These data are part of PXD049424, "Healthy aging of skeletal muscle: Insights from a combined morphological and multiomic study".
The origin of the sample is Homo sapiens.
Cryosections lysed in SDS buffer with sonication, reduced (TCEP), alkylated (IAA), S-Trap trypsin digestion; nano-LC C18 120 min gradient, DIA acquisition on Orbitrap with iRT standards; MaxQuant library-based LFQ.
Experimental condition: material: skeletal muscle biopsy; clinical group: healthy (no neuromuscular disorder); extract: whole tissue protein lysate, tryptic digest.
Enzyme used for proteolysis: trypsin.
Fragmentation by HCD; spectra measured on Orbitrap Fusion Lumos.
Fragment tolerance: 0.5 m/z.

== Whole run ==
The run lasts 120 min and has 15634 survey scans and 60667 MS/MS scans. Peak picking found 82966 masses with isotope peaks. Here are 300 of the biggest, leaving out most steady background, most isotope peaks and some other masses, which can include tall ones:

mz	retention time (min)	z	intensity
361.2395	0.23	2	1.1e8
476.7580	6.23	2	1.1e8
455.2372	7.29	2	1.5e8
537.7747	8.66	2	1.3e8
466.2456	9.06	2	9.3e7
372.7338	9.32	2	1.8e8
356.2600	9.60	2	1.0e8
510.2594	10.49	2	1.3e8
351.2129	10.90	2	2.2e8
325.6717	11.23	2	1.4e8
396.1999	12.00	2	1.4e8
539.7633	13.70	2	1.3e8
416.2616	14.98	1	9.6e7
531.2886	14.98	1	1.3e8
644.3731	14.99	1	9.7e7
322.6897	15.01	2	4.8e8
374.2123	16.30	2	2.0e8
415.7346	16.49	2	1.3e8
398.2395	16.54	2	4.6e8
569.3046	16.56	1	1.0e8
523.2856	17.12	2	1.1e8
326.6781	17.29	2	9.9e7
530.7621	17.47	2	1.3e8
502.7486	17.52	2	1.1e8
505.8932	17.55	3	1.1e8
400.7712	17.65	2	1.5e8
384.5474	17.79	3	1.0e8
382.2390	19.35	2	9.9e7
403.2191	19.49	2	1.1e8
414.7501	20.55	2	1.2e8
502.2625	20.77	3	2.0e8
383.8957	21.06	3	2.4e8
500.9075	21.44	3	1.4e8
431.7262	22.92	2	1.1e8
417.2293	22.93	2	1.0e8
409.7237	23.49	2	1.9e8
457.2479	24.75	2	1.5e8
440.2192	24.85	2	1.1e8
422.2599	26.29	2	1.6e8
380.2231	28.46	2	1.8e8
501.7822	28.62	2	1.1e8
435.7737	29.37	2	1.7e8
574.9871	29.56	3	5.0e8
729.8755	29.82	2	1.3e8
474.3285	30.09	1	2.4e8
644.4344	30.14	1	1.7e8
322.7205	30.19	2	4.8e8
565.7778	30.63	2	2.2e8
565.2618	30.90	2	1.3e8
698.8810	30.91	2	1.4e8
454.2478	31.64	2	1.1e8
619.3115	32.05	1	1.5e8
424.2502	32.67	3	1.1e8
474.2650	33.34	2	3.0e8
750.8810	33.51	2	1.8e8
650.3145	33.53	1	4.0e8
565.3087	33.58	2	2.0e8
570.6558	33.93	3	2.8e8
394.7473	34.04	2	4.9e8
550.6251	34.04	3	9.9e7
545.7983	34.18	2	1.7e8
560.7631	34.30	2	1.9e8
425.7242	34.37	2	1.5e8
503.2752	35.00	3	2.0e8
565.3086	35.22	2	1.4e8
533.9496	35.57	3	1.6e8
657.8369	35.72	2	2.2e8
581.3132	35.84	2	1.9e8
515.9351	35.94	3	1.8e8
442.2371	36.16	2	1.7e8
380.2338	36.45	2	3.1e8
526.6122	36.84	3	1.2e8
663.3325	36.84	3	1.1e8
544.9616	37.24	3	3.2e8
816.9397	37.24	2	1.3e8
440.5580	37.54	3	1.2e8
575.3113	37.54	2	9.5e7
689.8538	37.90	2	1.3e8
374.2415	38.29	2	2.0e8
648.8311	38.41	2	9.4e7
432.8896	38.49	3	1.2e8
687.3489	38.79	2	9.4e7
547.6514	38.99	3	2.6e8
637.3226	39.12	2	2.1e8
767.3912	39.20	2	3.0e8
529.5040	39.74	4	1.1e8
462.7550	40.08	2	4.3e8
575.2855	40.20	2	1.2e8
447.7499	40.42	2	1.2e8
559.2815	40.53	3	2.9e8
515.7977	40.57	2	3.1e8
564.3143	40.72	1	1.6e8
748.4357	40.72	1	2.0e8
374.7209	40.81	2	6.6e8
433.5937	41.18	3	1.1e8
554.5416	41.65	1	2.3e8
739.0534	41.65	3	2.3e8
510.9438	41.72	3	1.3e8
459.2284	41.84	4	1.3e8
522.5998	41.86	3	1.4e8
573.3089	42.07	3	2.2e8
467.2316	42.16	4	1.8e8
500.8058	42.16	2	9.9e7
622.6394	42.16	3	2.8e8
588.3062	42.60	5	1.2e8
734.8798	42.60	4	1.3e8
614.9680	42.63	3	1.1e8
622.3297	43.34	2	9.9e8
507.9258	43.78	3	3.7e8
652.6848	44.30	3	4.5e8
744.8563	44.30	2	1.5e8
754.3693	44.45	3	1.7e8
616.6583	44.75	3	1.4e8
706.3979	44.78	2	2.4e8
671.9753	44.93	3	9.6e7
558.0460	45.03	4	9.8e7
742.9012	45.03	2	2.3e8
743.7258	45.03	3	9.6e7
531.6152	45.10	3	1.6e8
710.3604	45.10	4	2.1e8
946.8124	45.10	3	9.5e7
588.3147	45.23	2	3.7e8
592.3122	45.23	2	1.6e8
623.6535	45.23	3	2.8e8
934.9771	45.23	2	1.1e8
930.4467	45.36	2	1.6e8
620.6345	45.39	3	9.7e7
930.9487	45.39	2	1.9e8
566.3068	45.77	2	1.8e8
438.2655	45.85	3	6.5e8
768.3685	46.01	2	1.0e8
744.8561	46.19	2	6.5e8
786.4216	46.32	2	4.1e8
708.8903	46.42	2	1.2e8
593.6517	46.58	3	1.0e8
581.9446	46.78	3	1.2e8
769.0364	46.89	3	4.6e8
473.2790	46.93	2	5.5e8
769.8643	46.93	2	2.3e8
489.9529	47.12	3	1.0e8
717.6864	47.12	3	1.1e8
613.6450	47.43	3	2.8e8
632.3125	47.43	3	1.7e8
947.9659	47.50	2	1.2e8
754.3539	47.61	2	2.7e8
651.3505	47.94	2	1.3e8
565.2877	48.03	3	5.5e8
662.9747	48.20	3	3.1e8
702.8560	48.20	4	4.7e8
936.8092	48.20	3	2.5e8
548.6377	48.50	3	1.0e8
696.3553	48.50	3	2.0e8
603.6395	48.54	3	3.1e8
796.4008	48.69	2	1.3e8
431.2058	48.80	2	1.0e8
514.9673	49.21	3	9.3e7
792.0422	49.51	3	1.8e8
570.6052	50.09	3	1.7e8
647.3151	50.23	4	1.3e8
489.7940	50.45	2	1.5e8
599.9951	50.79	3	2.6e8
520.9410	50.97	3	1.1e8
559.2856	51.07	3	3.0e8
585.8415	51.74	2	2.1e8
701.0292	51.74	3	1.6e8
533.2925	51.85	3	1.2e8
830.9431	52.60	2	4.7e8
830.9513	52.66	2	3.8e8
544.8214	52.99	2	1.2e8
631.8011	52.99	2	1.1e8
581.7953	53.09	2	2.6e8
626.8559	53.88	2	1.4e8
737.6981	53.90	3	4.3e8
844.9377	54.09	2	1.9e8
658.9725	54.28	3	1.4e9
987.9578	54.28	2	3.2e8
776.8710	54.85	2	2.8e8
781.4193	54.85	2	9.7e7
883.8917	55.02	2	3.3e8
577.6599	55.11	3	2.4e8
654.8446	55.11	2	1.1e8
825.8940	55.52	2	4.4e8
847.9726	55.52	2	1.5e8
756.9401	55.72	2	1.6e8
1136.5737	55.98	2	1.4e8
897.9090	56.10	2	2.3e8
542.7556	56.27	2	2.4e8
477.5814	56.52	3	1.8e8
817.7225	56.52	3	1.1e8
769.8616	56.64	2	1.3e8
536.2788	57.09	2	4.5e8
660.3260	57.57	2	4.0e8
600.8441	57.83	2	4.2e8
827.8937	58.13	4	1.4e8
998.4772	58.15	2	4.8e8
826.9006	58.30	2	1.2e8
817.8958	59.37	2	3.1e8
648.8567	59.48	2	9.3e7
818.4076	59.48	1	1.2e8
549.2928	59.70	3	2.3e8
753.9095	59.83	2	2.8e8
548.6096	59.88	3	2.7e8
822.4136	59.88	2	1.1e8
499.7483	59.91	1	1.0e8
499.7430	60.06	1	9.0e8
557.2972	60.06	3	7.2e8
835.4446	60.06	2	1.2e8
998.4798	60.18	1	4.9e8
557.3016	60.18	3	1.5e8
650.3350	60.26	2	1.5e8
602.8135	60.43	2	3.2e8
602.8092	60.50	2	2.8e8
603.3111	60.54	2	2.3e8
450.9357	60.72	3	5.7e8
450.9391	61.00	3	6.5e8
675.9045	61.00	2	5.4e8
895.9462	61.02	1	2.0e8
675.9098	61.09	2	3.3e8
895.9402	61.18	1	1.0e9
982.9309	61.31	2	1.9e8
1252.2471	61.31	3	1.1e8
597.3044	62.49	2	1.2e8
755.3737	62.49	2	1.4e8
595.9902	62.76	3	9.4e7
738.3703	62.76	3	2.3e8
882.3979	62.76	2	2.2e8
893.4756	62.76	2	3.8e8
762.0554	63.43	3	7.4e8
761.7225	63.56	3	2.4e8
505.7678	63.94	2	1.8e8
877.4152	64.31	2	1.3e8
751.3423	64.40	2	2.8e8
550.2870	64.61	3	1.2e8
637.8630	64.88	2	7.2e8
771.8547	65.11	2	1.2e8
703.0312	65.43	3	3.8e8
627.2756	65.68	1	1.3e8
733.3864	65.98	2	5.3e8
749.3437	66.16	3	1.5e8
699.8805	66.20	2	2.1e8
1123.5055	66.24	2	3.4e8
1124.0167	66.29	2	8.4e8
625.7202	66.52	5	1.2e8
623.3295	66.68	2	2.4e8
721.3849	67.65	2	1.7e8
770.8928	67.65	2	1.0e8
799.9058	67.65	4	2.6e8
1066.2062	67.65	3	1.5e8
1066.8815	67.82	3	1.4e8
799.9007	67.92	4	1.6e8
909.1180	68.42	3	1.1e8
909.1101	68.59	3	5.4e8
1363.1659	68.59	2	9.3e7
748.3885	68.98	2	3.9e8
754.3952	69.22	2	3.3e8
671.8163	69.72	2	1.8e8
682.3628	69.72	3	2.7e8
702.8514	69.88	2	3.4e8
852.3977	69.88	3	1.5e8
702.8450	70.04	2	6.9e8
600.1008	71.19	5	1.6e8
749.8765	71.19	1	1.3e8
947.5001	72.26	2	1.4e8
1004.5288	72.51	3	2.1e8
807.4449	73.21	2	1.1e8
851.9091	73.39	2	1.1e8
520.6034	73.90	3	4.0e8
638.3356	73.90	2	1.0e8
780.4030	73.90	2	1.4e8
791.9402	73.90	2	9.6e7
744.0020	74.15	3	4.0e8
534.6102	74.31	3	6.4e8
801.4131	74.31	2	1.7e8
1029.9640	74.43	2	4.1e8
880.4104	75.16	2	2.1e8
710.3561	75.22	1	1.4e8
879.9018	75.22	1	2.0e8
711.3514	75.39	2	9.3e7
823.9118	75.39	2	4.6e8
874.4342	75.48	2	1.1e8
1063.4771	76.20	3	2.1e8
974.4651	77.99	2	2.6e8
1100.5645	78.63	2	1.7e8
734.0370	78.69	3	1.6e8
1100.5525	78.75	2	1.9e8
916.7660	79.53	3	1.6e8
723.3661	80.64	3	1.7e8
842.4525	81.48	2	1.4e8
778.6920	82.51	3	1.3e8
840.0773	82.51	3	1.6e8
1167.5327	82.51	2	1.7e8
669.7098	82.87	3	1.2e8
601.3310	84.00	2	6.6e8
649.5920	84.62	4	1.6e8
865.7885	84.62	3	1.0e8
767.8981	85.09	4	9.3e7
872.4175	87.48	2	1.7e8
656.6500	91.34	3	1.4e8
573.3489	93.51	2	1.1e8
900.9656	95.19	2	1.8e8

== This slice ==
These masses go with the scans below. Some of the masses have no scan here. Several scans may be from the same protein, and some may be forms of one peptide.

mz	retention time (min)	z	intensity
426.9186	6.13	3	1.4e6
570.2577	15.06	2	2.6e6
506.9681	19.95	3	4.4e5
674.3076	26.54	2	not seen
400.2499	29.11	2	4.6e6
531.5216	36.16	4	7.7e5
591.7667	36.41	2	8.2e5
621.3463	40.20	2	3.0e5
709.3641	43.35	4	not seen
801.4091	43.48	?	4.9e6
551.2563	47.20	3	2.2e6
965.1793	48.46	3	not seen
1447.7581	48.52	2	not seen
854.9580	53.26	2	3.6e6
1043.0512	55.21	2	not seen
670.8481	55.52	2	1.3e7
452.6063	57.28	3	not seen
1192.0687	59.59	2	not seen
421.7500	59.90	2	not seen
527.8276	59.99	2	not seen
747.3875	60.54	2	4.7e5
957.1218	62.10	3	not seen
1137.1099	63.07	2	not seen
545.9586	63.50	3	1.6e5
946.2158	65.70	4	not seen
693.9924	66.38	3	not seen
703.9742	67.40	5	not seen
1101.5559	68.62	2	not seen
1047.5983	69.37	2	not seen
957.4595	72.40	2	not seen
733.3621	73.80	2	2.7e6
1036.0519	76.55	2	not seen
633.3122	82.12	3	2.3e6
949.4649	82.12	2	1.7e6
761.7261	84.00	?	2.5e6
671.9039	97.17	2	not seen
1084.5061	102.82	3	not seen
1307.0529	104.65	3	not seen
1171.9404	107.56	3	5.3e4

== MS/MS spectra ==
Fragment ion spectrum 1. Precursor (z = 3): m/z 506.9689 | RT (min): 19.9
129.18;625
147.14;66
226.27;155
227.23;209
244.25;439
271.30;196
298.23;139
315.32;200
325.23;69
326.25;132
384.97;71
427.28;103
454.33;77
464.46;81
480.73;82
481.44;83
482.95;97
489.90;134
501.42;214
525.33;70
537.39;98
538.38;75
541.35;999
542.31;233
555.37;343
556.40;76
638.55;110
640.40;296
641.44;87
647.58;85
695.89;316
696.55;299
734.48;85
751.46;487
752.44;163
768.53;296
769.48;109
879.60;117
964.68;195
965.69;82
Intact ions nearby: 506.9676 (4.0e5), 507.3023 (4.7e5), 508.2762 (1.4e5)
Call: KPEVTPVKVPEAPK 99%
Protein: Titin (TTN, Q8WZ42)
Matched peaks: y5 at 541.35, y1-H2O at 129.18, b7 at 751.46, y2 at 244.25, b5 at 555.37, y13^2 at 695.89, y6 at 640.40, y7 at 768.53, y5 isotope at 542.31, precursor-H2O^3 at 501.42, y2-NH3 at 227.23, y3 at 315.32, y5^2 at 271.30, y9 at 964.68, b7 isotope at 752.44, b2 at 226.27, y3-NH3 at 298.23, b9^2 at 489.90, b8 at 879.60, b12^2 or y12-H2O^2 at 638.55, y7 isotope at 769.48, y4-NH3 at 427.28, b5-H2O at 537.39, y9^2 at 482.95, y6 isotope at 641.44, b7-NH3 at 734.48, y12^2 at 647.58, y9 isotope at 965.69, y13^3 at 464.46, b4 at 454.33, b5 isotope at 556.40, y7^2 at 384.97, y1 at 147.14

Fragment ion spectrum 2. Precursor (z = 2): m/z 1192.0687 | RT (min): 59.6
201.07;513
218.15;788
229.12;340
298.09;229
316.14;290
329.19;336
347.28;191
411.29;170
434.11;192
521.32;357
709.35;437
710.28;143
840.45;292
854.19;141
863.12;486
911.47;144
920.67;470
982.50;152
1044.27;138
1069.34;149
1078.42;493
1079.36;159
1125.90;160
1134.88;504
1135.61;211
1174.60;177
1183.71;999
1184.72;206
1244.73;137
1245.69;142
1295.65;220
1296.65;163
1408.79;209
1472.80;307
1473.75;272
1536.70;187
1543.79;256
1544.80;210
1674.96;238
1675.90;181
Call: DLSIDDTSQIRVEAMGMSSEAK 90%
Protein: Titin (TTN, Q8WZ42)
Matched peaks: y2 at 218.15, a2 at 201.07, y21^2 at 1134.88, y20^2 at 1078.42, y16^2 at 863.12, y17^2 at 920.67, y7 at 709.35, y5 at 521.32, b2 at 229.12, y3-H2O at 329.19, b13 at 1472.80, y8 at 840.45, b3 at 316.14, b13 isotope at 1473.75, b14 at 1543.79, b15 at 1674.96, b3-H2O at 298.09, y12 at 1295.65, b14 isotope at 1544.80, y13 at 1408.79, y4 at 434.11, y3 at 347.28, y14 at 1536.70, b15 isotope at 1675.90, b4-H2O at 411.29, y12 isotope at 1296.65, y9 at 911.47, y7 isotope at 710.28, y16-H2O^2 at 854.19, b11 at 1244.73

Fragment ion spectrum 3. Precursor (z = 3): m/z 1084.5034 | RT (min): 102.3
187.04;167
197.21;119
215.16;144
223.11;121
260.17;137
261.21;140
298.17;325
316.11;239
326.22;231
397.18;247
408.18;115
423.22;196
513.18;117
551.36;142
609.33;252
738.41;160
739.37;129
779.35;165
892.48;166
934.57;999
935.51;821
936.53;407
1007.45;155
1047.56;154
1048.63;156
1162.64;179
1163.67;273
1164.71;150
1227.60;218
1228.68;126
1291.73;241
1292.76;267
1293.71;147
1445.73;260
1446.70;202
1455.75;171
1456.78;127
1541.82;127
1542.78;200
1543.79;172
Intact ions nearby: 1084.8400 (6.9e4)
Call: DVTVTAGETATFDC[Carbamidomethyl]ELSYEDIPVEWYLK 90%
Protein: Titin (TTN, Q8WZ42)
Matched peaks: y7 at 934.57, b3-H2O at 298.17, y4 at 609.33, b4-H2O at 397.18, y10 at 1291.73, b3 at 316.11, y3 at 423.22, y9 at 1162.64, a2 at 187.04, y14^2 at 892.48, y5 at 738.41, y8 at 1047.56, b2 at 215.16, y2 at 260.17, y12 at 1541.82, b2-H2O at 197.21

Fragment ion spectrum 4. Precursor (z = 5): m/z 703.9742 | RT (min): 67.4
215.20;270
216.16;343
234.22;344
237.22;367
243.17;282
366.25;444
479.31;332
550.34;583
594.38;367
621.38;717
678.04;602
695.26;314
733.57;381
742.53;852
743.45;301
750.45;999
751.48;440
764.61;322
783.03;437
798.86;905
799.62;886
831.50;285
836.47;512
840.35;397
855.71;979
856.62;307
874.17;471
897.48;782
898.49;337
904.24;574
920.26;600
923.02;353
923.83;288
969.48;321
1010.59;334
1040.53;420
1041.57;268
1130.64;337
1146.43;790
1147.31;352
Call: VHELAAEFISKPQNLEILEGEKAEFVC[Carbamidomethyl]SISK 90%
Protein: Titin (TTN, Q8WZ42)
Matched peaks: b7 at 750.45, y15^2 at 855.71, y13^2 at 742.53, y20^2 at 1146.43, b8 at 897.48, b6 at 621.38, y16^2 at 920.26, b5 at 550.34, b16^2 at 904.24, y22^3 at 836.47, y23^3 at 874.17, b3 at 366.25, b7 isotope at 751.48, b14^2 at 783.03, y9 at 1040.53, y7 at 840.35, y5 at 594.38, b2 at 237.22, y24^3 at 923.02, y2 at 234.22, b8 isotope at 898.49, b9 at 1010.59, b4 at 479.31, y20^3 at 764.61, y8 at 969.48, y9 isotope at 1041.57

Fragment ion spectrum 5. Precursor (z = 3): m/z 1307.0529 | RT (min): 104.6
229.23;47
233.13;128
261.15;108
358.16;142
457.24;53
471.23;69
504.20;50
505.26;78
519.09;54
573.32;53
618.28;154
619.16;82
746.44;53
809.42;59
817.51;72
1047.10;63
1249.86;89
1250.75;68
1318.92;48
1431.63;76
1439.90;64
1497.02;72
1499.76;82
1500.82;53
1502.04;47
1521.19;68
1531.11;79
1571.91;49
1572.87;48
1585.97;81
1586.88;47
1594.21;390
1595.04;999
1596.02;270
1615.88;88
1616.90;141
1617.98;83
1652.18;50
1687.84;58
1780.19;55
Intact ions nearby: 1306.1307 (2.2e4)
Call: LFVEEIPVEIIRPPQDILEAPGADVVFLAELNKDK as its M+2 isotope 55%
Protein: Titin (TTN, Q8WZ42), if the peptide is right
Matched peaks: y29^2 at 1594.21, b5 at 618.28, a2 at 233.13, b2 at 261.15, y15 at 1615.88, b5 isotope at 619.16, y26^2 at 1431.63, y7 at 817.51, b4-H2O at 471.23, y6 at 746.44, y4 at 504.20

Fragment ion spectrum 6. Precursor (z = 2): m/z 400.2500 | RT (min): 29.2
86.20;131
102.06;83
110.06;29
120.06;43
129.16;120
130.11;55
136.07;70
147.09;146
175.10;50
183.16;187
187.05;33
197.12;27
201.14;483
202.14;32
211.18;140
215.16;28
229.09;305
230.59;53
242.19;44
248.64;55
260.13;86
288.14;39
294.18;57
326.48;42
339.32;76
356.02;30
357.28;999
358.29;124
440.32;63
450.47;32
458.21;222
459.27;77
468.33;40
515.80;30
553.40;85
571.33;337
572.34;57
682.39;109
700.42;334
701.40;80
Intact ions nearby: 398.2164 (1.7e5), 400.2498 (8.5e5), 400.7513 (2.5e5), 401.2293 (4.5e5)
Call: VELTPLK 99%
Protein: Titin (TTN, Q8WZ42)
Matched peaks: y3 at 357.28, a2 at 201.14, y5 at 571.33, y6 at 700.42, b2 at 229.09, y4 at 458.21, y1 at 147.09, b2-H2O at 211.18, immonium L/I at 86.20, y3 isotope at 358.29, y1-H2O at 129.16, y6-H2O at 682.39, y2 at 260.13, y5-H2O at 553.40, y6 isotope at 701.40, y4 isotope at 459.27, y4-H2O at 440.32, y5 isotope at 572.34, y2-H2O at 242.19

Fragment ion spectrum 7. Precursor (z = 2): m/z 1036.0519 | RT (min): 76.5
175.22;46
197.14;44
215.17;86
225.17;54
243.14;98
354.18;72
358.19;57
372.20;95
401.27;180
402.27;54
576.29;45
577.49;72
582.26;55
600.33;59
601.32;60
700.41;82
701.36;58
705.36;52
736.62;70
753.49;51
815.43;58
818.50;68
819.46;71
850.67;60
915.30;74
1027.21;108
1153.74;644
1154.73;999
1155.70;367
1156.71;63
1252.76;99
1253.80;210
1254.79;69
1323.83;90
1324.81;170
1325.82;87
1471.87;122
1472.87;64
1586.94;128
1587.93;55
Call: none found

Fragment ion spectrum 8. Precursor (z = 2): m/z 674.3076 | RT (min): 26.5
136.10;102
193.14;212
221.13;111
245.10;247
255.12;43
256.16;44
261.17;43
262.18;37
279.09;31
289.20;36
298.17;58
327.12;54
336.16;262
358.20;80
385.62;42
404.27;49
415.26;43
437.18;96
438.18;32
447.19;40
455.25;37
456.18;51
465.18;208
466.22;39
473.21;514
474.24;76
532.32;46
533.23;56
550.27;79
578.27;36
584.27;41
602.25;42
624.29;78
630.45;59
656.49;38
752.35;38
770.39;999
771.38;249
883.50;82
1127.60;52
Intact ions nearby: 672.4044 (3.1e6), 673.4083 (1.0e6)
Call: GYDEIPAEPNDK 99%
Protein: Titin (TTN, Q8WZ42)
Matched peaks: y7 at 770.39, y4 at 473.21, b3 at 336.16, y7 isotope at 771.38, y2-NH3 at 245.10, a2 at 193.14, b4 at 465.18, b2 at 221.13, immonium Y at 136.10, a4 at 437.18, y8 at 883.50, y3-H2O at 358.20, a5 at 550.27, y4 isotope at 474.24, y10 at 1127.60, y4-NH3 at 456.18, y5 at 602.25, y5-H2O at 584.27, b4-H2O at 447.19, b4 isotope at 466.22, y7-H2O at 752.35, y4-H2O at 455.25, y2 at 262.18, b5 at 578.27

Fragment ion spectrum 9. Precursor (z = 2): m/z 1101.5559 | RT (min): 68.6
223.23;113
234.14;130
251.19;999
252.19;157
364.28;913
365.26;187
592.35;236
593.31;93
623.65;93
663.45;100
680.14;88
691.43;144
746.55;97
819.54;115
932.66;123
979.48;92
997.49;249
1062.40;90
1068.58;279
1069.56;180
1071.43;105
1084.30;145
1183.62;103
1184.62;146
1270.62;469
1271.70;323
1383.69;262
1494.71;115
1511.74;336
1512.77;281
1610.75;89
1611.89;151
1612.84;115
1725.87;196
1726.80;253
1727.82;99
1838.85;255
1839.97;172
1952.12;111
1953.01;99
Call: LHIIDVQLSDAGEYTC[Carbamidomethyl]VLR 90%
Protein: Titin (TTN, Q8WZ42)
Matched peaks: b2 at 251.19, b3 at 364.28, y11 at 1270.62, y13 at 1511.74, y11 isotope at 1271.70, y13 isotope at 1512.77, y9 at 1068.58, y12 at 1383.69, y16 at 1838.85, y15 isotope at 1726.80, y8 at 997.49, b5 at 592.35, y15 at 1725.87, b3 isotope at 365.26, y9 isotope at 1069.56, y16 isotope at 1839.97, b6 at 691.43, b2-NH3 at 234.14, b8 at 932.66, b7 at 819.54, y13-NH3 at 1494.71, a2 at 223.23, y17 at 1952.12, y10 at 1183.62, a6 at 663.45, y17 isotope at 1953.01, b5 isotope at 593.31, y8-H2O at 979.48, y14 at 1610.75

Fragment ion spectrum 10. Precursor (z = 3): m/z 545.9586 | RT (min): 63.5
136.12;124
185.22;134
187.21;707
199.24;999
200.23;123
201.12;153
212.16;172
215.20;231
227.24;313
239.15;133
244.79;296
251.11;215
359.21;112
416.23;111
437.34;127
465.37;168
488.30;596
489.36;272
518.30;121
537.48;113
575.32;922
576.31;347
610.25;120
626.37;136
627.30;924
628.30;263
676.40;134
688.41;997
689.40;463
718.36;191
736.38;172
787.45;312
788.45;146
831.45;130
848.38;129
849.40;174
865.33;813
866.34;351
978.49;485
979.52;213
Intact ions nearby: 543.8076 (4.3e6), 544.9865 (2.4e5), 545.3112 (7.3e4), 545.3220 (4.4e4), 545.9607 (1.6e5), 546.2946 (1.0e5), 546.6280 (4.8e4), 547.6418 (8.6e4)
Call: TLSAYAELVISPSER 90%
Protein: Titin (TTN, Q8WZ42)
Matched peaks: y6 at 688.41, y5 at 575.32, a2 at 187.21, y4 at 488.30, y6 isotope at 689.40, y5 isotope at 576.31, y7 at 787.45, y4^2 at 244.79, b2 at 215.20, b7-H2O at 718.36, b8 at 849.40, b7 at 736.38, y7 isotope at 788.45, b8-H2O at 831.45, immonium Y at 136.12, b5-H2O at 518.30, b8-H2O^2 at 416.23

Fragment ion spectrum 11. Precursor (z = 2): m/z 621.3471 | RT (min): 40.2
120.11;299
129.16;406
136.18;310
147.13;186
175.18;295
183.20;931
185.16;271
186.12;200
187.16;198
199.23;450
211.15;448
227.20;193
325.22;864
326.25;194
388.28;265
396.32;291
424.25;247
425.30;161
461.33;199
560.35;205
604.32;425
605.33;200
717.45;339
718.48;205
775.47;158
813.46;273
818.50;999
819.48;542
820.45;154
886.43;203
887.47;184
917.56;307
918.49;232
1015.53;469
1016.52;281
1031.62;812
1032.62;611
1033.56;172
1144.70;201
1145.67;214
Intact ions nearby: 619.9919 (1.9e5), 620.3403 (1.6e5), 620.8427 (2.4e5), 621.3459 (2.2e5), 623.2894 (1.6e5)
Call: PLNVTITDVNR 99%
Protein: Titin (TTN, Q8WZ42)
Matched peaks: y7 at 818.50, a2 at 183.20, b3 at 325.22, y9 at 1031.62, y9 isotope at 1032.62, y7 isotope at 819.48, b2 at 211.15, y5 at 604.32, y6 at 717.45, y8 at 917.56, y1 at 175.18, a4 at 396.32, y3 at 388.28, b4 at 424.25, y8 isotope at 918.49, y6 isotope at 718.48, y10 at 1144.70, y5 isotope at 605.33

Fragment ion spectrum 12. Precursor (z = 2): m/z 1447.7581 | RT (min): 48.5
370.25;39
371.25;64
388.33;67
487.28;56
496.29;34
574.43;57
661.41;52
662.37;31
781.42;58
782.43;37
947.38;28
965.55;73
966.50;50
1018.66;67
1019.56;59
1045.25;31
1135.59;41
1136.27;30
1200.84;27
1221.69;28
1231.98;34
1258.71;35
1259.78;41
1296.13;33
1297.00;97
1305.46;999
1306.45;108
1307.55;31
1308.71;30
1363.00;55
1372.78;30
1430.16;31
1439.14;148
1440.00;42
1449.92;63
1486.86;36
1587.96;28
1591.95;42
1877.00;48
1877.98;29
Call: VADPIERPSPPVN[Deamidated]LTSSDQTQSSVQLK 65% / VADPIERPSPPVNLTSSDQ[Deamidated]TQSSVQLK 10% / VADPIERPSPPVNLTSSDQTQ[Deamidated]SSVQLK 10%
Protein: Titin (TTN, Q8WZ42)
Matched peaks (best match): y24^2 at 1305.46, y24-NH3^2 at 1297.00, b9 at 965.55, y3 at 388.33, y9 at 1018.66, y3-NH3 at 371.25, b7 at 781.42, y5 at 574.43, y4 at 487.28, y6 at 661.41, b9 isotope at 966.50, b18 at 1877.00, y21^2 at 1135.59, y3-H2O at 370.25, b7 isotope at 782.43, b14 at 1486.86, b12 at 1258.71, b5 at 496.29, b18 isotope at 1877.98, b15 at 1587.96

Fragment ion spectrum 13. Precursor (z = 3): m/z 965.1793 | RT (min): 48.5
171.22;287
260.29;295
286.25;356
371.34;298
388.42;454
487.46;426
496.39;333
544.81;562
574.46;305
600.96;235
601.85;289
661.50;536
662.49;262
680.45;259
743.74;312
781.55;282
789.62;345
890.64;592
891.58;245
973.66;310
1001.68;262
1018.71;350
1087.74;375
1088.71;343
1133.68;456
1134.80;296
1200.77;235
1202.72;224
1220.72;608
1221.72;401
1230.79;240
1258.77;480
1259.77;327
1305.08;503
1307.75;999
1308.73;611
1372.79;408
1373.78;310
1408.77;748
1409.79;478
Call: VADPIERPSPPVNLTSSDQTQSSVQLK 90%
Protein: Titin (TTN, Q8WZ42)
Matched peaks: y12 at 1307.75, y13 at 1408.77, y12 isotope at 1308.73, y11 at 1220.72, y8 at 890.64, y6 at 661.50, y24^2 at 1305.08, b12 at 1258.77, y13 isotope at 1409.79, y10 at 1133.68, y3 at 388.42, y4 at 487.46, b13 at 1372.79, y11 isotope at 1221.72, b3 at 286.25, y9 at 1018.71, y7 at 789.62, b5 at 496.39, b12 isotope at 1259.77, b14^2 at 743.74, b13 isotope at 1373.78, y5 at 574.46, y3-NH3 at 371.34, y10 isotope at 1134.80, y2 at 260.29, b2 at 171.22, b7 at 781.55, y6 isotope at 662.49, y9-NH3 at 1001.68, y8 isotope at 891.58, a12 at 1230.79, y11-H2O at 1202.72

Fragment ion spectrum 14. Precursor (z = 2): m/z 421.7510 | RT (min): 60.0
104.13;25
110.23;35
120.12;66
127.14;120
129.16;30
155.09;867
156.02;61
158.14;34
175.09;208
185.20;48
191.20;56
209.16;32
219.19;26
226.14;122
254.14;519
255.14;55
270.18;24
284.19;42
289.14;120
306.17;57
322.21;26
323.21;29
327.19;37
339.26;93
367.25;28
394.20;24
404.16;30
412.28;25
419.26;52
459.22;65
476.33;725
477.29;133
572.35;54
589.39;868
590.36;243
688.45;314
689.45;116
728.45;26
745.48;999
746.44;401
Call: PGVIGLMR 99%
Protein: Titin (TTN, Q8WZ42)
Matched peaks: y7 at 745.48, y5 at 589.39, b2 at 155.09, y4 at 476.33, b3 at 254.14, y7 isotope at 746.44, y6 at 688.45, y5 isotope at 590.36, y1 at 175.09, y4 isotope at 477.29, a3 at 226.14, y2-NH3 at 289.14, a2 at 127.14, y6 isotope at 689.45, a4 at 339.26, y4-NH3 at 459.22, y2 at 306.17, y5-NH3 at 572.35, y3 at 419.26, y1-NH3 at 158.14, b4 at 367.25, y7-NH3 at 728.45, immonium M at 104.13

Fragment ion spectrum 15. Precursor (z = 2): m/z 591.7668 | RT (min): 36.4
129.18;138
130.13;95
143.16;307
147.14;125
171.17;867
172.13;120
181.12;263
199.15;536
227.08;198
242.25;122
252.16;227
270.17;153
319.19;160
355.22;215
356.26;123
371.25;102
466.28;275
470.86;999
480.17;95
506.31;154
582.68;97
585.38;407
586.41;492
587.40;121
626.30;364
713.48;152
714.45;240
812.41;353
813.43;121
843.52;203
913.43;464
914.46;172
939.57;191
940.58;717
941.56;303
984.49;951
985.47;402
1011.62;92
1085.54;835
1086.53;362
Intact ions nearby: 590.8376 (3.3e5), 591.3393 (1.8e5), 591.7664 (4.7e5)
Call: PTATWC[Carbamidomethyl]FGDK 99%
Protein: Titin (TTN, Q8WZ42)
Matched peaks: y8 at 984.49, a2 at 171.17, y9 at 1085.54, b2 at 199.15, y7 at 913.43, y8 isotope at 985.47, y5 at 626.30, y9 isotope at 1086.53, y6 at 812.41, y4 at 466.28, b2-H2O at 181.12, b3-H2O at 252.16, y7 isotope at 914.46, y3 at 319.19, b3 at 270.17, y1-H2O at 129.18, y1 at 147.14, a3 at 242.25, y6 isotope at 813.43, b4 at 371.25, precursor-H2O^2 at 582.68

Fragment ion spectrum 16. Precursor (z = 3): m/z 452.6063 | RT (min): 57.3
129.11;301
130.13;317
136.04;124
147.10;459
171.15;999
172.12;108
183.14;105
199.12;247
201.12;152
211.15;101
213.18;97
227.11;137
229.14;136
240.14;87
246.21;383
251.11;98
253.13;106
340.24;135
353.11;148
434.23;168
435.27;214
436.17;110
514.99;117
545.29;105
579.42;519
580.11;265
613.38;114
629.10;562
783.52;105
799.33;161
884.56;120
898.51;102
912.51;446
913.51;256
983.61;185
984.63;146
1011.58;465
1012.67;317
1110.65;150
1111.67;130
Call: VVEVIRDWLVK 99%
Protein: Titin (TTN, Q8WZ42)
Matched peaks: a2 at 171.15, y10^2 at 629.10, y9^2 at 579.42, y1 at 147.10, y2 at 246.21, y1-NH3 at 130.13, y1-H2O at 129.11, b2 at 199.12, b9 at 1110.65, y2-NH3 at 229.14, b9 isotope at 1111.67, y8^2 at 514.99, y4 at 545.29

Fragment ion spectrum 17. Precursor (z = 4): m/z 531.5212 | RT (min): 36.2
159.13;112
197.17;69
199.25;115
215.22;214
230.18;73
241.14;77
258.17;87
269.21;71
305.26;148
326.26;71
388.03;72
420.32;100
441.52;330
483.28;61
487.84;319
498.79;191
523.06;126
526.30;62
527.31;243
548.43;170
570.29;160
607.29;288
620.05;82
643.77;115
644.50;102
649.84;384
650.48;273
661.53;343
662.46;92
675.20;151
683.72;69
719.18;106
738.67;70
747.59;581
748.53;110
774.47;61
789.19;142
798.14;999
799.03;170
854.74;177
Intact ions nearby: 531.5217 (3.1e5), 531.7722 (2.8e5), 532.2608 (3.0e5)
Call: GTQEITGDDRFELIKDGTK 99%
Protein: Titin (TTN, Q8WZ42)
Matched peaks: y14^2 at 798.14, y13^2 at 747.59, y6 or y11^2 at 661.53, y11^3 at 441.52, b16^3 or y16-H2O^3 at 607.29, precursor-H2O^4 at 527.31, y13^3 at 498.79, y15^2 at 854.74, y5 at 548.43, y15^3 at 570.29, b12^2 at 675.20, y3 at 305.26, b2 at 159.13, y12^2 at 719.18, y6-NH3 at 644.50, y4 at 420.32, y2-H2O at 230.18, y7^2 at 388.03, b3-H2O at 269.21, y13-H2O^2 at 738.67

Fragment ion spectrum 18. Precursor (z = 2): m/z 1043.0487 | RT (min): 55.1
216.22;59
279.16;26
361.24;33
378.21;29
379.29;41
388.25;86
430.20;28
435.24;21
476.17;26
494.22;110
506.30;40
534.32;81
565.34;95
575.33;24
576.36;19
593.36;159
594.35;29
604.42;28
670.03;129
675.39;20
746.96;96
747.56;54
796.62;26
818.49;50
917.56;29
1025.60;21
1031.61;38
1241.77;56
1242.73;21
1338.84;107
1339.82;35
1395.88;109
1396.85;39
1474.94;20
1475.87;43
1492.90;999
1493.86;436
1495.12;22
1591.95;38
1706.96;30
Against scan 11, the neutral mass is about 843.40 Da heavier. Recurring here: that scan's y3, y5, y7, y8 and y9.
Call: SKYDVPGPPLNVTITDVNR 99%
Protein: Titin (TTN, Q8WZ42)
Matched peaks: y14 at 1492.90, y14 isotope at 1493.86, b5 at 593.36, y12^2 at 670.03, b4 at 494.22, y13 at 1395.88, y12 at 1338.84, y14^2 at 746.96, a5 at 565.34, y3 at 388.25, b2 at 216.22, y11 at 1241.77, b7 at 747.56, y7 at 818.49, y14-NH3 at 1475.87, b3 at 379.29, y13 isotope at 1396.85, y15 at 1591.95, y9 at 1031.61, y12 isotope at 1339.82, b3-H2O at 361.24, y16 at 1706.96, b5 isotope at 594.35, y8 at 917.56, y5 at 604.42, b4-H2O at 476.17, y15^2 at 796.62, b5-H2O at 575.33, y11 isotope at 1242.73, y14-H2O at 1474.94, b5-NH3 at 576.36

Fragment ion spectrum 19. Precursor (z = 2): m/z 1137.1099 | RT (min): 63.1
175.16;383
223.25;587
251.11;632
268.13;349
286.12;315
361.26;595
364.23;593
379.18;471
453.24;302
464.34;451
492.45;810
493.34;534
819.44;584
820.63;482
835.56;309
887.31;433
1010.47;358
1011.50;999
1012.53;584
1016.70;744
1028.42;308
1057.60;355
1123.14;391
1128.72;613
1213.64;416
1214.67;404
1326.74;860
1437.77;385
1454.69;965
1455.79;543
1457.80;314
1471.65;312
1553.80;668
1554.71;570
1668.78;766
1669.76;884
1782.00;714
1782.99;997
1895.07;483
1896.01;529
Call: KLHIIDVQLSDAGEYTCVLR 90%
Protein: Titin (TTN, Q8WZ42)
Matched peaks: y9 at 1011.50, y13 at 1454.69, y15 isotope at 1669.76, y12 at 1326.74, b4 at 492.45, y15 at 1668.78, y18^2 at 1016.70, y16 at 1782.00, y14 at 1553.80, b3-H2O at 361.26, b7 at 819.44, y9 isotope at 1012.53, y14 isotope at 1554.71, y13 isotope at 1455.79, y17 isotope at 1896.01, y17 at 1895.07, b3 at 379.18, y11 at 1213.64, y1 at 175.16

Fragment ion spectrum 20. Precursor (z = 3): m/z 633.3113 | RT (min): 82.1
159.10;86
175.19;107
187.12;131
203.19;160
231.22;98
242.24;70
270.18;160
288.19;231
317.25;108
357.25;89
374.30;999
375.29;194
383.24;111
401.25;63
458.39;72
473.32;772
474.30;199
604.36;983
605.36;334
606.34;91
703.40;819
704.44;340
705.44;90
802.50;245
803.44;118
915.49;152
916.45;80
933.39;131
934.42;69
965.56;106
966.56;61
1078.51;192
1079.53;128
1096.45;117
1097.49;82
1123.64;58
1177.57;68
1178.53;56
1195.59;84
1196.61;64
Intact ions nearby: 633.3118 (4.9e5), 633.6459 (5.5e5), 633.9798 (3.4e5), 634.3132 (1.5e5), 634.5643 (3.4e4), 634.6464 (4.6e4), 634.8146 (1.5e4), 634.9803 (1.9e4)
Call: DATLQDMGTYVVMVGAAR 99%
Protein: Titin (TTN, Q8WZ42)
Matched peaks: y4 at 374.30, y6 at 604.36, y7 at 703.40, y5 at 473.32, y7 isotope at 704.44, y6 isotope at 605.36, y8 at 802.50, b3 at 288.19, y5 isotope at 474.30, y4 isotope at 375.29, b10-H2O at 1078.51, b3-H2O at 270.18, b9-H2O at 915.49, b9 at 933.39, b2 at 187.12, b10-H2O isotope at 1079.53, y8 isotope at 803.44, b10 at 1096.45, b4-H2O at 383.24, y3 at 317.25, y1 at 175.19, y9 at 965.56, y4-NH3 at 357.25, a2 or y3^2 at 159.10, b11 at 1195.59, b10 isotope at 1097.49, b9-H2O^2 at 458.39, b9 isotope at 934.42, b11-H2O at 1177.57, b11 isotope at 1196.61, b4 at 401.25, y9 isotope at 966.56, y11 at 1123.64

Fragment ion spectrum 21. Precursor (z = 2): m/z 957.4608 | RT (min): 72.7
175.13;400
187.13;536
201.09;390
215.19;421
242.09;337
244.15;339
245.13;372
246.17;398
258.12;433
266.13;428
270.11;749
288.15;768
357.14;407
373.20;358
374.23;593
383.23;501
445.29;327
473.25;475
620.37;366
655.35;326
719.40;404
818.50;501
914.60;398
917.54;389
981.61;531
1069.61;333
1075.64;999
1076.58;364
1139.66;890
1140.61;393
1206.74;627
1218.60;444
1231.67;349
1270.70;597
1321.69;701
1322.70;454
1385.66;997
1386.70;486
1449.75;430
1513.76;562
Compared with scan 20, the neutral mass is about 15.99 Da heavier. Recurring here: that scan's b2, b3, y1, y4 and y5. Moved by the same mass: that scan's y6 to 620.37, y7 to 719.40, y8 to 818.50, y9 to 981.61, y11 to 1139.66.
Call: DATLQDMGTYVVM[Oxidation]VGAAR 99%
Protein: Titin (TTN, Q8WZ42)
Matched peaks: y13 at 1385.66, y11 at 1139.66, b3 at 288.15, b3-H2O at 270.11, y12 at 1270.70, y4 at 374.23, y14 at 1513.76, b2 at 187.13, y9 at 981.61, b4-H2O at 383.23, y8 at 818.50, y13 isotope at 1386.70, y5 at 473.25, y7 at 719.40, y1 at 175.13, y2 at 246.17, y11 isotope at 1140.61, y6 at 620.37, a4 at 373.20

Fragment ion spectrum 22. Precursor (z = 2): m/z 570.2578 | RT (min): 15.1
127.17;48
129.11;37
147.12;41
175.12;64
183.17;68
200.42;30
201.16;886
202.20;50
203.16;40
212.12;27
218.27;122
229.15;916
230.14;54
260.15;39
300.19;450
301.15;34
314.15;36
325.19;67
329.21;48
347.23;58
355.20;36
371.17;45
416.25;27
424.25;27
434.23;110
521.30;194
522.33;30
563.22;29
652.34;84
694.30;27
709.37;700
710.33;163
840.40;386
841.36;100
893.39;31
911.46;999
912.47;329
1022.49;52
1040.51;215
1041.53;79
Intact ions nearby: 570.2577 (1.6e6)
Relative to scan 2, this peptide measures about 1243.62 Da lighter. The peaks in common include scan 2's y2, y3, y4, y5, y7, y8 and y9. Shifted by that mass: scan 2's b13 to 229.15 (b2 here), b14 to 300.19 (b3 here).
Call: VEAMGMSSEAK 99%
Protein: Titin (TTN, Q8WZ42)
Matched peaks: y9 at 911.46, b2 at 229.15, a2 at 201.16, y7 at 709.37, b3 at 300.19, y8 at 840.40, y9 isotope at 912.47, y10 at 1040.51, y5 at 521.30, y7 isotope at 710.33, y2 at 218.27, y4 at 434.23, y8 isotope at 841.36, y6 at 652.34, y10 isotope at 1041.53, y3 at 347.23, y10-H2O at 1022.49, y3-H2O at 329.21, y1 at 147.12, y1-H2O at 129.11, y7^2 at 355.20, y9-H2O at 893.39, y5 isotope at 522.33, y4-H2O at 416.25, b2-NH3 at 212.12

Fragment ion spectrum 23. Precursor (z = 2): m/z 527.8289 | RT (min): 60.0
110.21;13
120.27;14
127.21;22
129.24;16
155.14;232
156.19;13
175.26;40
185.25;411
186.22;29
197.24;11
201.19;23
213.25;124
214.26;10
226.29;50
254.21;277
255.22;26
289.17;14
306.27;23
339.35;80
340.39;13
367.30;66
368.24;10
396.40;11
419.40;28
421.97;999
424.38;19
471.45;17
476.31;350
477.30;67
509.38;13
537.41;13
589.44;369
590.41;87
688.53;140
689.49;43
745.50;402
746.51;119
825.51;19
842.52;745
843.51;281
Compared with scan 14, the neutral mass is about 212.16 Da heavier. Recurring here: that scan's y1, y2, y3, y4, y5, y6 and y7. Shifted by that mass: that scan's b2 to 367.30 (b4 here).
Call: IVPGVIGLMR 99%
Protein: Titin (TTN, Q8WZ42)
Matched peaks: y8^2 at 421.97, y8 at 842.52, a2 at 185.25, y7 at 745.50, y5 at 589.44, y4 at 476.31, y8 isotope at 843.51, y6 at 688.53, b2 at 213.25, y7 isotope at 746.51, y5 isotope at 590.41, a4 at 339.35, y4 isotope at 477.30, b4 at 367.30, y6 isotope at 689.49, y1 at 175.26, y3 at 419.40, y2 at 306.27, b4 isotope at 368.24

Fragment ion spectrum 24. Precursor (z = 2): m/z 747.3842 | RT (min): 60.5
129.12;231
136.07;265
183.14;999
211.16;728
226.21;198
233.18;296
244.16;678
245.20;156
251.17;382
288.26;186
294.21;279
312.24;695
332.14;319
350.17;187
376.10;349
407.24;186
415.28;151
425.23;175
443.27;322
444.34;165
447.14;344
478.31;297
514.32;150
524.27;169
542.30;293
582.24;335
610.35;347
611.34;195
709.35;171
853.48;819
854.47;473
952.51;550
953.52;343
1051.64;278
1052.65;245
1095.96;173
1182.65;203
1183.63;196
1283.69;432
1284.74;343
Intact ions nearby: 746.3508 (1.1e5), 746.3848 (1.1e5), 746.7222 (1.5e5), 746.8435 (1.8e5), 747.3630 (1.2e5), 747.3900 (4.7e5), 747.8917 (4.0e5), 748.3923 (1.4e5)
Call: PLTMVVPYDAYPK 90%
Protein: Titin (TTN, Q8WZ42)
Matched peaks: a2 at 183.14, y7 at 853.48, b2 at 211.16, b3 at 312.24, y2 at 244.16, y8 at 952.51, y7 isotope at 854.47, y11 at 1283.69, y11 isotope at 1284.74, y8 isotope at 953.52, b4 at 443.27, y4 at 478.31, b5 at 542.30, b3-H2O at 294.21, y9 at 1051.64, immonium Y at 136.07, y1-H2O at 129.12, y10 at 1182.65, y2-H2O at 226.21, y3 at 407.24, b4-H2O at 425.23, b5-H2O at 524.27, a4 at 415.28, a5 at 514.32

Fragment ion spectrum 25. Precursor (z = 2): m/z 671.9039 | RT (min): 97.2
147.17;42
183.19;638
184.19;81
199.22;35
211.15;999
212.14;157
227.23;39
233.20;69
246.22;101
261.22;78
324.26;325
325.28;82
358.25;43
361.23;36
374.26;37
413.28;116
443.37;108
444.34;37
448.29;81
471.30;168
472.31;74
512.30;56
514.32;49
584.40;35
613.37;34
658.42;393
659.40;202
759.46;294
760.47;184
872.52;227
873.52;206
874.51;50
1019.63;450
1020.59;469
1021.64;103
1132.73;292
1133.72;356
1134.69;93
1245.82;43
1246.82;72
Call: PLIFITPLSDVK 99%
Protein: Titin (TTN, Q8WZ42)
Matched peaks: b2 at 211.15, a2 at 183.19, y9 at 1019.63, y6 at 658.42, b3 at 324.26, y7 at 759.46, y10 at 1132.73, y8 at 872.52, y6 isotope at 659.40, y7 isotope at 760.47, b4 at 471.30, a4 at 443.37, y2 at 246.22, y4 at 448.29, y11 at 1245.82, y1 at 147.17, y3 at 361.23, b5 at 584.40

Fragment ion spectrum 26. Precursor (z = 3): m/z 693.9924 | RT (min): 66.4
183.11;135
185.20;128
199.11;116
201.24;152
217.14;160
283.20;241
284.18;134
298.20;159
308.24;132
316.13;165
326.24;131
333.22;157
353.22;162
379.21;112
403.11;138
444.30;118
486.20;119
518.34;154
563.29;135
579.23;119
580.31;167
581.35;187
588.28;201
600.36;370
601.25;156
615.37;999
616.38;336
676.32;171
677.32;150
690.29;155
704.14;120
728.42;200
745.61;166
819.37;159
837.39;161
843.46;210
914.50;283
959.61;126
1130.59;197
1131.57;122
Call: ESASFDAEISEADIPGQWK 99%
Protein: Titin (TTN, Q8WZ42)
Matched peaks: y5 at 615.37, y5 isotope at 616.38, y8 at 914.50, y7 at 843.46, y6 at 728.42, y10 at 1130.59, b8 at 837.39, b2 at 217.14, b8-H2O at 819.37, y2 at 333.22, b7-H2O at 690.29, y4 at 518.34, y5^2 at 308.24, y10 isotope at 1131.57, y3-NH3 at 444.30, b2-H2O at 199.11

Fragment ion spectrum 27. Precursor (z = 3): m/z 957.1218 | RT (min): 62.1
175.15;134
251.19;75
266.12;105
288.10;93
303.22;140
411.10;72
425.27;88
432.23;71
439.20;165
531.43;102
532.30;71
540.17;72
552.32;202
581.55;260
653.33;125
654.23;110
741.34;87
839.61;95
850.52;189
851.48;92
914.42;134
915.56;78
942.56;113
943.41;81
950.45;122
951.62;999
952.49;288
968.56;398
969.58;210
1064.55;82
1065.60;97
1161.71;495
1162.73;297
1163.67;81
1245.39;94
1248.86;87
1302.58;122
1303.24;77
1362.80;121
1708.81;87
Call: DSVHLTWEPPDDDGGSPLTGYVVEKR 99%
Protein: Titin (TTN, Q8WZ42)
Matched peaks: y8 at 951.62, y10 at 1161.71, b8 at 968.56, y10 isotope at 1162.73, y8 isotope at 952.49, y10^2 at 581.55, b8 isotope at 969.58, b5 at 552.32, y7 at 850.52, b4 at 439.20, y2 at 303.22, y1 at 175.15, b6 at 653.33, b8-H2O at 950.45, y13 at 1362.80, y18-H2O^2 at 942.56, y4^2 at 266.12, y4 at 531.43, b9 at 1065.60, y7 isotope at 851.48, b16 at 1708.81, y11 at 1248.86, y9 at 1064.55, y3 at 432.23

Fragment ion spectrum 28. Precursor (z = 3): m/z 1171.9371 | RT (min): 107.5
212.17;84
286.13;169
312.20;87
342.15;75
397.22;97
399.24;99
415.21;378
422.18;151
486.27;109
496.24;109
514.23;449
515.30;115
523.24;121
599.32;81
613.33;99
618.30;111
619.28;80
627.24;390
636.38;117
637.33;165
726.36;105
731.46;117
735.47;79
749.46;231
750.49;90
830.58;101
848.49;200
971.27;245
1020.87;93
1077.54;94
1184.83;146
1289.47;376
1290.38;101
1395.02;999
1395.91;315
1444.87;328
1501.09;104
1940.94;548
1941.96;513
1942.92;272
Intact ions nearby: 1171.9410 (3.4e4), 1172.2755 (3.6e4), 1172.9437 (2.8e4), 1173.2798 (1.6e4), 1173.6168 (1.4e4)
Call: DGLEVIVPNPITILVPSTGYPRPTATWC[Carbamidomethyl]FGDK 90%
Protein: Titin (TTN, Q8WZ42)
Matched peaks: y25^2 at 1395.02, y17 at 1940.94, y17 isotope at 1941.96, b5 at 514.23, b6 at 627.24, b4 at 415.21, y23^2 at 1289.47, b27^2 at 1444.87, y17^2 at 971.27, b3 at 286.13, b5 isotope at 515.30, b5-H2O at 496.24, a5 at 486.27, b7 at 726.36, y27^2 at 1501.09, b4-H2O at 397.22, y18^2 at 1020.87, a6 at 599.32

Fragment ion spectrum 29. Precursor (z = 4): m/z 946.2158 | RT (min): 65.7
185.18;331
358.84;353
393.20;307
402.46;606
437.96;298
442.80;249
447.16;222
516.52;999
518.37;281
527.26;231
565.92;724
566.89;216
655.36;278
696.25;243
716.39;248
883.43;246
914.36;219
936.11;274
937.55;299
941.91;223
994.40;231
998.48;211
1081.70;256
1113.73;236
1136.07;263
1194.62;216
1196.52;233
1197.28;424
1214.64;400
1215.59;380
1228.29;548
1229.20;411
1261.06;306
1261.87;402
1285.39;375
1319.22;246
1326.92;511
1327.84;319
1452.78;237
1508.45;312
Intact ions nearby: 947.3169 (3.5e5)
Call: LVRPLHSVEVMETETARFETEISEDDIHANWK 90%
Protein: Titin (TTN, Q8WZ42)
Matched peaks: b9^2 at 516.52, b10^2 at 565.92, b7^2 at 402.46, b21^2 at 1228.29, y22^2 at 1326.92, b11 at 1261.87, y10 at 1214.64, y10 isotope at 1215.59, b6^2 at 358.84, a2 or b3^2 at 185.18, y21^2 at 1261.06, y4 at 518.37, y5 at 655.36, y18^2 at 1081.70, b6 at 716.39, y7 at 883.43, b23-H2O^2 at 1319.22, b12^2 at 696.25, y20^2 or y10-H2O at 1196.52, precursor-H2O^4 at 941.91, y3 at 447.16, y8 at 998.48

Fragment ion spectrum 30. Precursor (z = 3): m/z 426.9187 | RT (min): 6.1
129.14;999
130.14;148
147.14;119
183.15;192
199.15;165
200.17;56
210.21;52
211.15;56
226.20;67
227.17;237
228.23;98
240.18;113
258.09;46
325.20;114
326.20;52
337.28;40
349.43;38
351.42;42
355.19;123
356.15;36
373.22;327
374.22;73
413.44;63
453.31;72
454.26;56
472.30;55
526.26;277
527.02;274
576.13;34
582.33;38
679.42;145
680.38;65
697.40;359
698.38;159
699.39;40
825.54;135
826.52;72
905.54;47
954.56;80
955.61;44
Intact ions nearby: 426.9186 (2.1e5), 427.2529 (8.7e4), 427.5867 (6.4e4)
Call: KVPEKPQVPEK 99%
Protein: Titin (TTN, Q8WZ42)
Matched peaks: y1-H2O at 129.14, y6 at 697.40, y3 at 373.22, y9^2 at 526.26, b6^3 at 227.17, y6 isotope at 698.38, b6 at 679.42, y7 at 825.54, y3-H2O at 355.19, y1 at 147.14, b3 at 325.20, y8 at 954.56, y3 isotope at 374.22, y7 isotope at 826.52, y7^2 at 413.44, b2-NH3 at 211.15, y4 at 472.30, b2-H2O at 210.21, y2-H2O at 258.09, y8 isotope at 955.61, b5 at 582.33, y6^2 at 349.43, y3-H2O isotope at 356.15, y10^2 at 576.13

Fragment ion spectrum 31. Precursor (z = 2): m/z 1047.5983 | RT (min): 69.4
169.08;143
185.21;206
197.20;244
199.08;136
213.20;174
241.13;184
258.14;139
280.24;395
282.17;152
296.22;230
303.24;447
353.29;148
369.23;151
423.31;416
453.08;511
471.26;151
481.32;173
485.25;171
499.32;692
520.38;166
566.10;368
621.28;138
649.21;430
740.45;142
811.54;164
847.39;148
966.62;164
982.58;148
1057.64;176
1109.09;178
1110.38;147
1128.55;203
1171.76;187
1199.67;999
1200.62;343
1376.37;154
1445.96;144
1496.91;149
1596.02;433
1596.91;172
Call: PPVEPEPTPIAAPVTVPVVGK 98%
Protein: Titin (TTN, Q8WZ42)
Matched peaks: b12 at 1199.67, y5 at 499.32, y3 at 303.24, b16 at 1596.02, b6 at 649.21, b4 at 423.31, b12 isotope at 1200.62, b11 at 1128.55, b10 at 1057.64, y5-H2O at 481.32, b16 isotope at 1596.91, b5 at 520.38, y10 at 966.62, b15 at 1496.91, b8 at 847.39, y15 at 1445.96, a6 at 621.28

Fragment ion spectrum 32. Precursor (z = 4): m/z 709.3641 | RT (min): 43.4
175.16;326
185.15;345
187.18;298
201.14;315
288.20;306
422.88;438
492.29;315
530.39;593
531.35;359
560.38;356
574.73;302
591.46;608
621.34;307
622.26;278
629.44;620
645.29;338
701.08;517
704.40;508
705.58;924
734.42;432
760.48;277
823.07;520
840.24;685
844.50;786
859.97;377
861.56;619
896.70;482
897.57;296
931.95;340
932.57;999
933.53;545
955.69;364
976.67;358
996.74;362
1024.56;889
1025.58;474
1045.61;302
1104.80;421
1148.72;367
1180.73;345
Call: KHILVINDSQFDDEGVYTAEVEGKK 99%
Protein: Titin (TTN, Q8WZ42)
Matched peaks: y9 at 1024.56, y8 at 861.56, b5 at 591.46, y9 isotope at 1025.58, b10 at 1148.72, y5 at 560.38, y11 at 1180.73, b4 at 492.29, y7 at 760.48

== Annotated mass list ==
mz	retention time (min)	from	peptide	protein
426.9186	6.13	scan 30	KVPEKPQVPEK	TTN
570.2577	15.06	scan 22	VEAMGMSSEAK	TTN
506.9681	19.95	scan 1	KPEVTPVKVPEAPK	TTN
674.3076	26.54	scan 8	GYDEIPAEPNDK	TTN
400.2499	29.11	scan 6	VELTPLK	TTN
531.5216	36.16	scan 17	GTQEITGDDRFELIKDGTK	TTN
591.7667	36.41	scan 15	PTATWC[Carbamidomethyl]FGDK	TTN
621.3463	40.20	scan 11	PLNVTITDVNR	TTN
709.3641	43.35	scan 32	KHILVINDSQFDDEGVYTAEVEGKK	TTN
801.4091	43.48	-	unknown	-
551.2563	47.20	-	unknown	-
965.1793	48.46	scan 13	VADPIERPSPPVNLTSSDQTQSSVQLK	TTN
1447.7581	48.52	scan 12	VADPIERPSPPVN[Deamidated]LTSSDQTQSSVQLK (uncertain)	TTN
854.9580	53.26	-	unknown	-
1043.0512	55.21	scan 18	SKYDVPGPPLNVTITDVNR	TTN
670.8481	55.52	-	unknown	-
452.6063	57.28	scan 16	VVEVIRDWLVK	TTN
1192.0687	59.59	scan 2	DLSIDDTSQIRVEAMGMSSEAK	TTN
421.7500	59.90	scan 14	PGVIGLMR	TTN
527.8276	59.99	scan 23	IVPGVIGLMR	TTN
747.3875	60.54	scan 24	PLTMVVPYDAYPK	TTN
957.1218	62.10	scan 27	DSVHLTWEPPDDDGGSPLTGYVVEKR	TTN
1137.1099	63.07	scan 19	KLHIIDVQLSDAGEYTCVLR	TTN
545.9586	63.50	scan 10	TLSAYAELVISPSER	TTN
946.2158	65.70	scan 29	LVRPLHSVEVMETETARFETEISEDDIHANWK	TTN
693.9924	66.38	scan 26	ESASFDAEISEADIPGQWK	TTN
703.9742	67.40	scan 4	VHELAAEFISKPQNLEILEGEKAEFVC[Carbamidomethyl]SISK	TTN
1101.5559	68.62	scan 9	LHIIDVQLSDAGEYTC[Carbamidomethyl]VLR	TTN
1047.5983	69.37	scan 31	PPVEPEPTPIAAPVTVPVVGK	TTN
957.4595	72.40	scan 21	DATLQDMGTYVVM[Oxidation]VGAAR	TTN
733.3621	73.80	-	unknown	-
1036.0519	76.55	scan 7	unknown	-
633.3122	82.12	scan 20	DATLQDMGTYVVMVGAAR	TTN
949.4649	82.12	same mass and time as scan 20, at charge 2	DATLQDMGTYVVMVGAAR	TTN
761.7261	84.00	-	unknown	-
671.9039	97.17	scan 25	PLIFITPLSDVK	TTN
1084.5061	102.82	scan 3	DVTVTAGETATFDC[Carbamidomethyl]ELSYEDIPVEWYLK	TTN
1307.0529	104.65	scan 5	LFVEEIPVEIIRPPQDILEAPGADVVFLAELNKDK as its M+2 isotope (uncertain)	TTN, if the peptide is right
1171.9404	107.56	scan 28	DGLEVIVPNPITILVPSTGYPRPTATWC[Carbamidomethyl]FGDK	TTN

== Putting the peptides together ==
- Scans 1, 2, 3, 4, 6, 8, 9, 10, 11, 12, 13, 14, 15, 16, 17, 18, 19, 20, 21, 22, 23, 24, 25, 26, 27, 28, 29, 30, 31 and 32: 28 peptides of Titin (TTN, Q8WZ42). These scans cover residues 11528-11541, 11834-11851, 11962-11982, 12101-12120, 12185-12194, 12227-12237, 12268-12279, 12339-12357, 12465-12489, 12766-12777, 12802-12820, 12916-12937, 13036-13067, 13131-13158, 13474-13504, 13539-13556, 13943-13955, 14113-14131, 14212-14238, 14329-14360, 14372-14386 and 14429-14454 of its 34350 residues. Scan 5 may belong here too.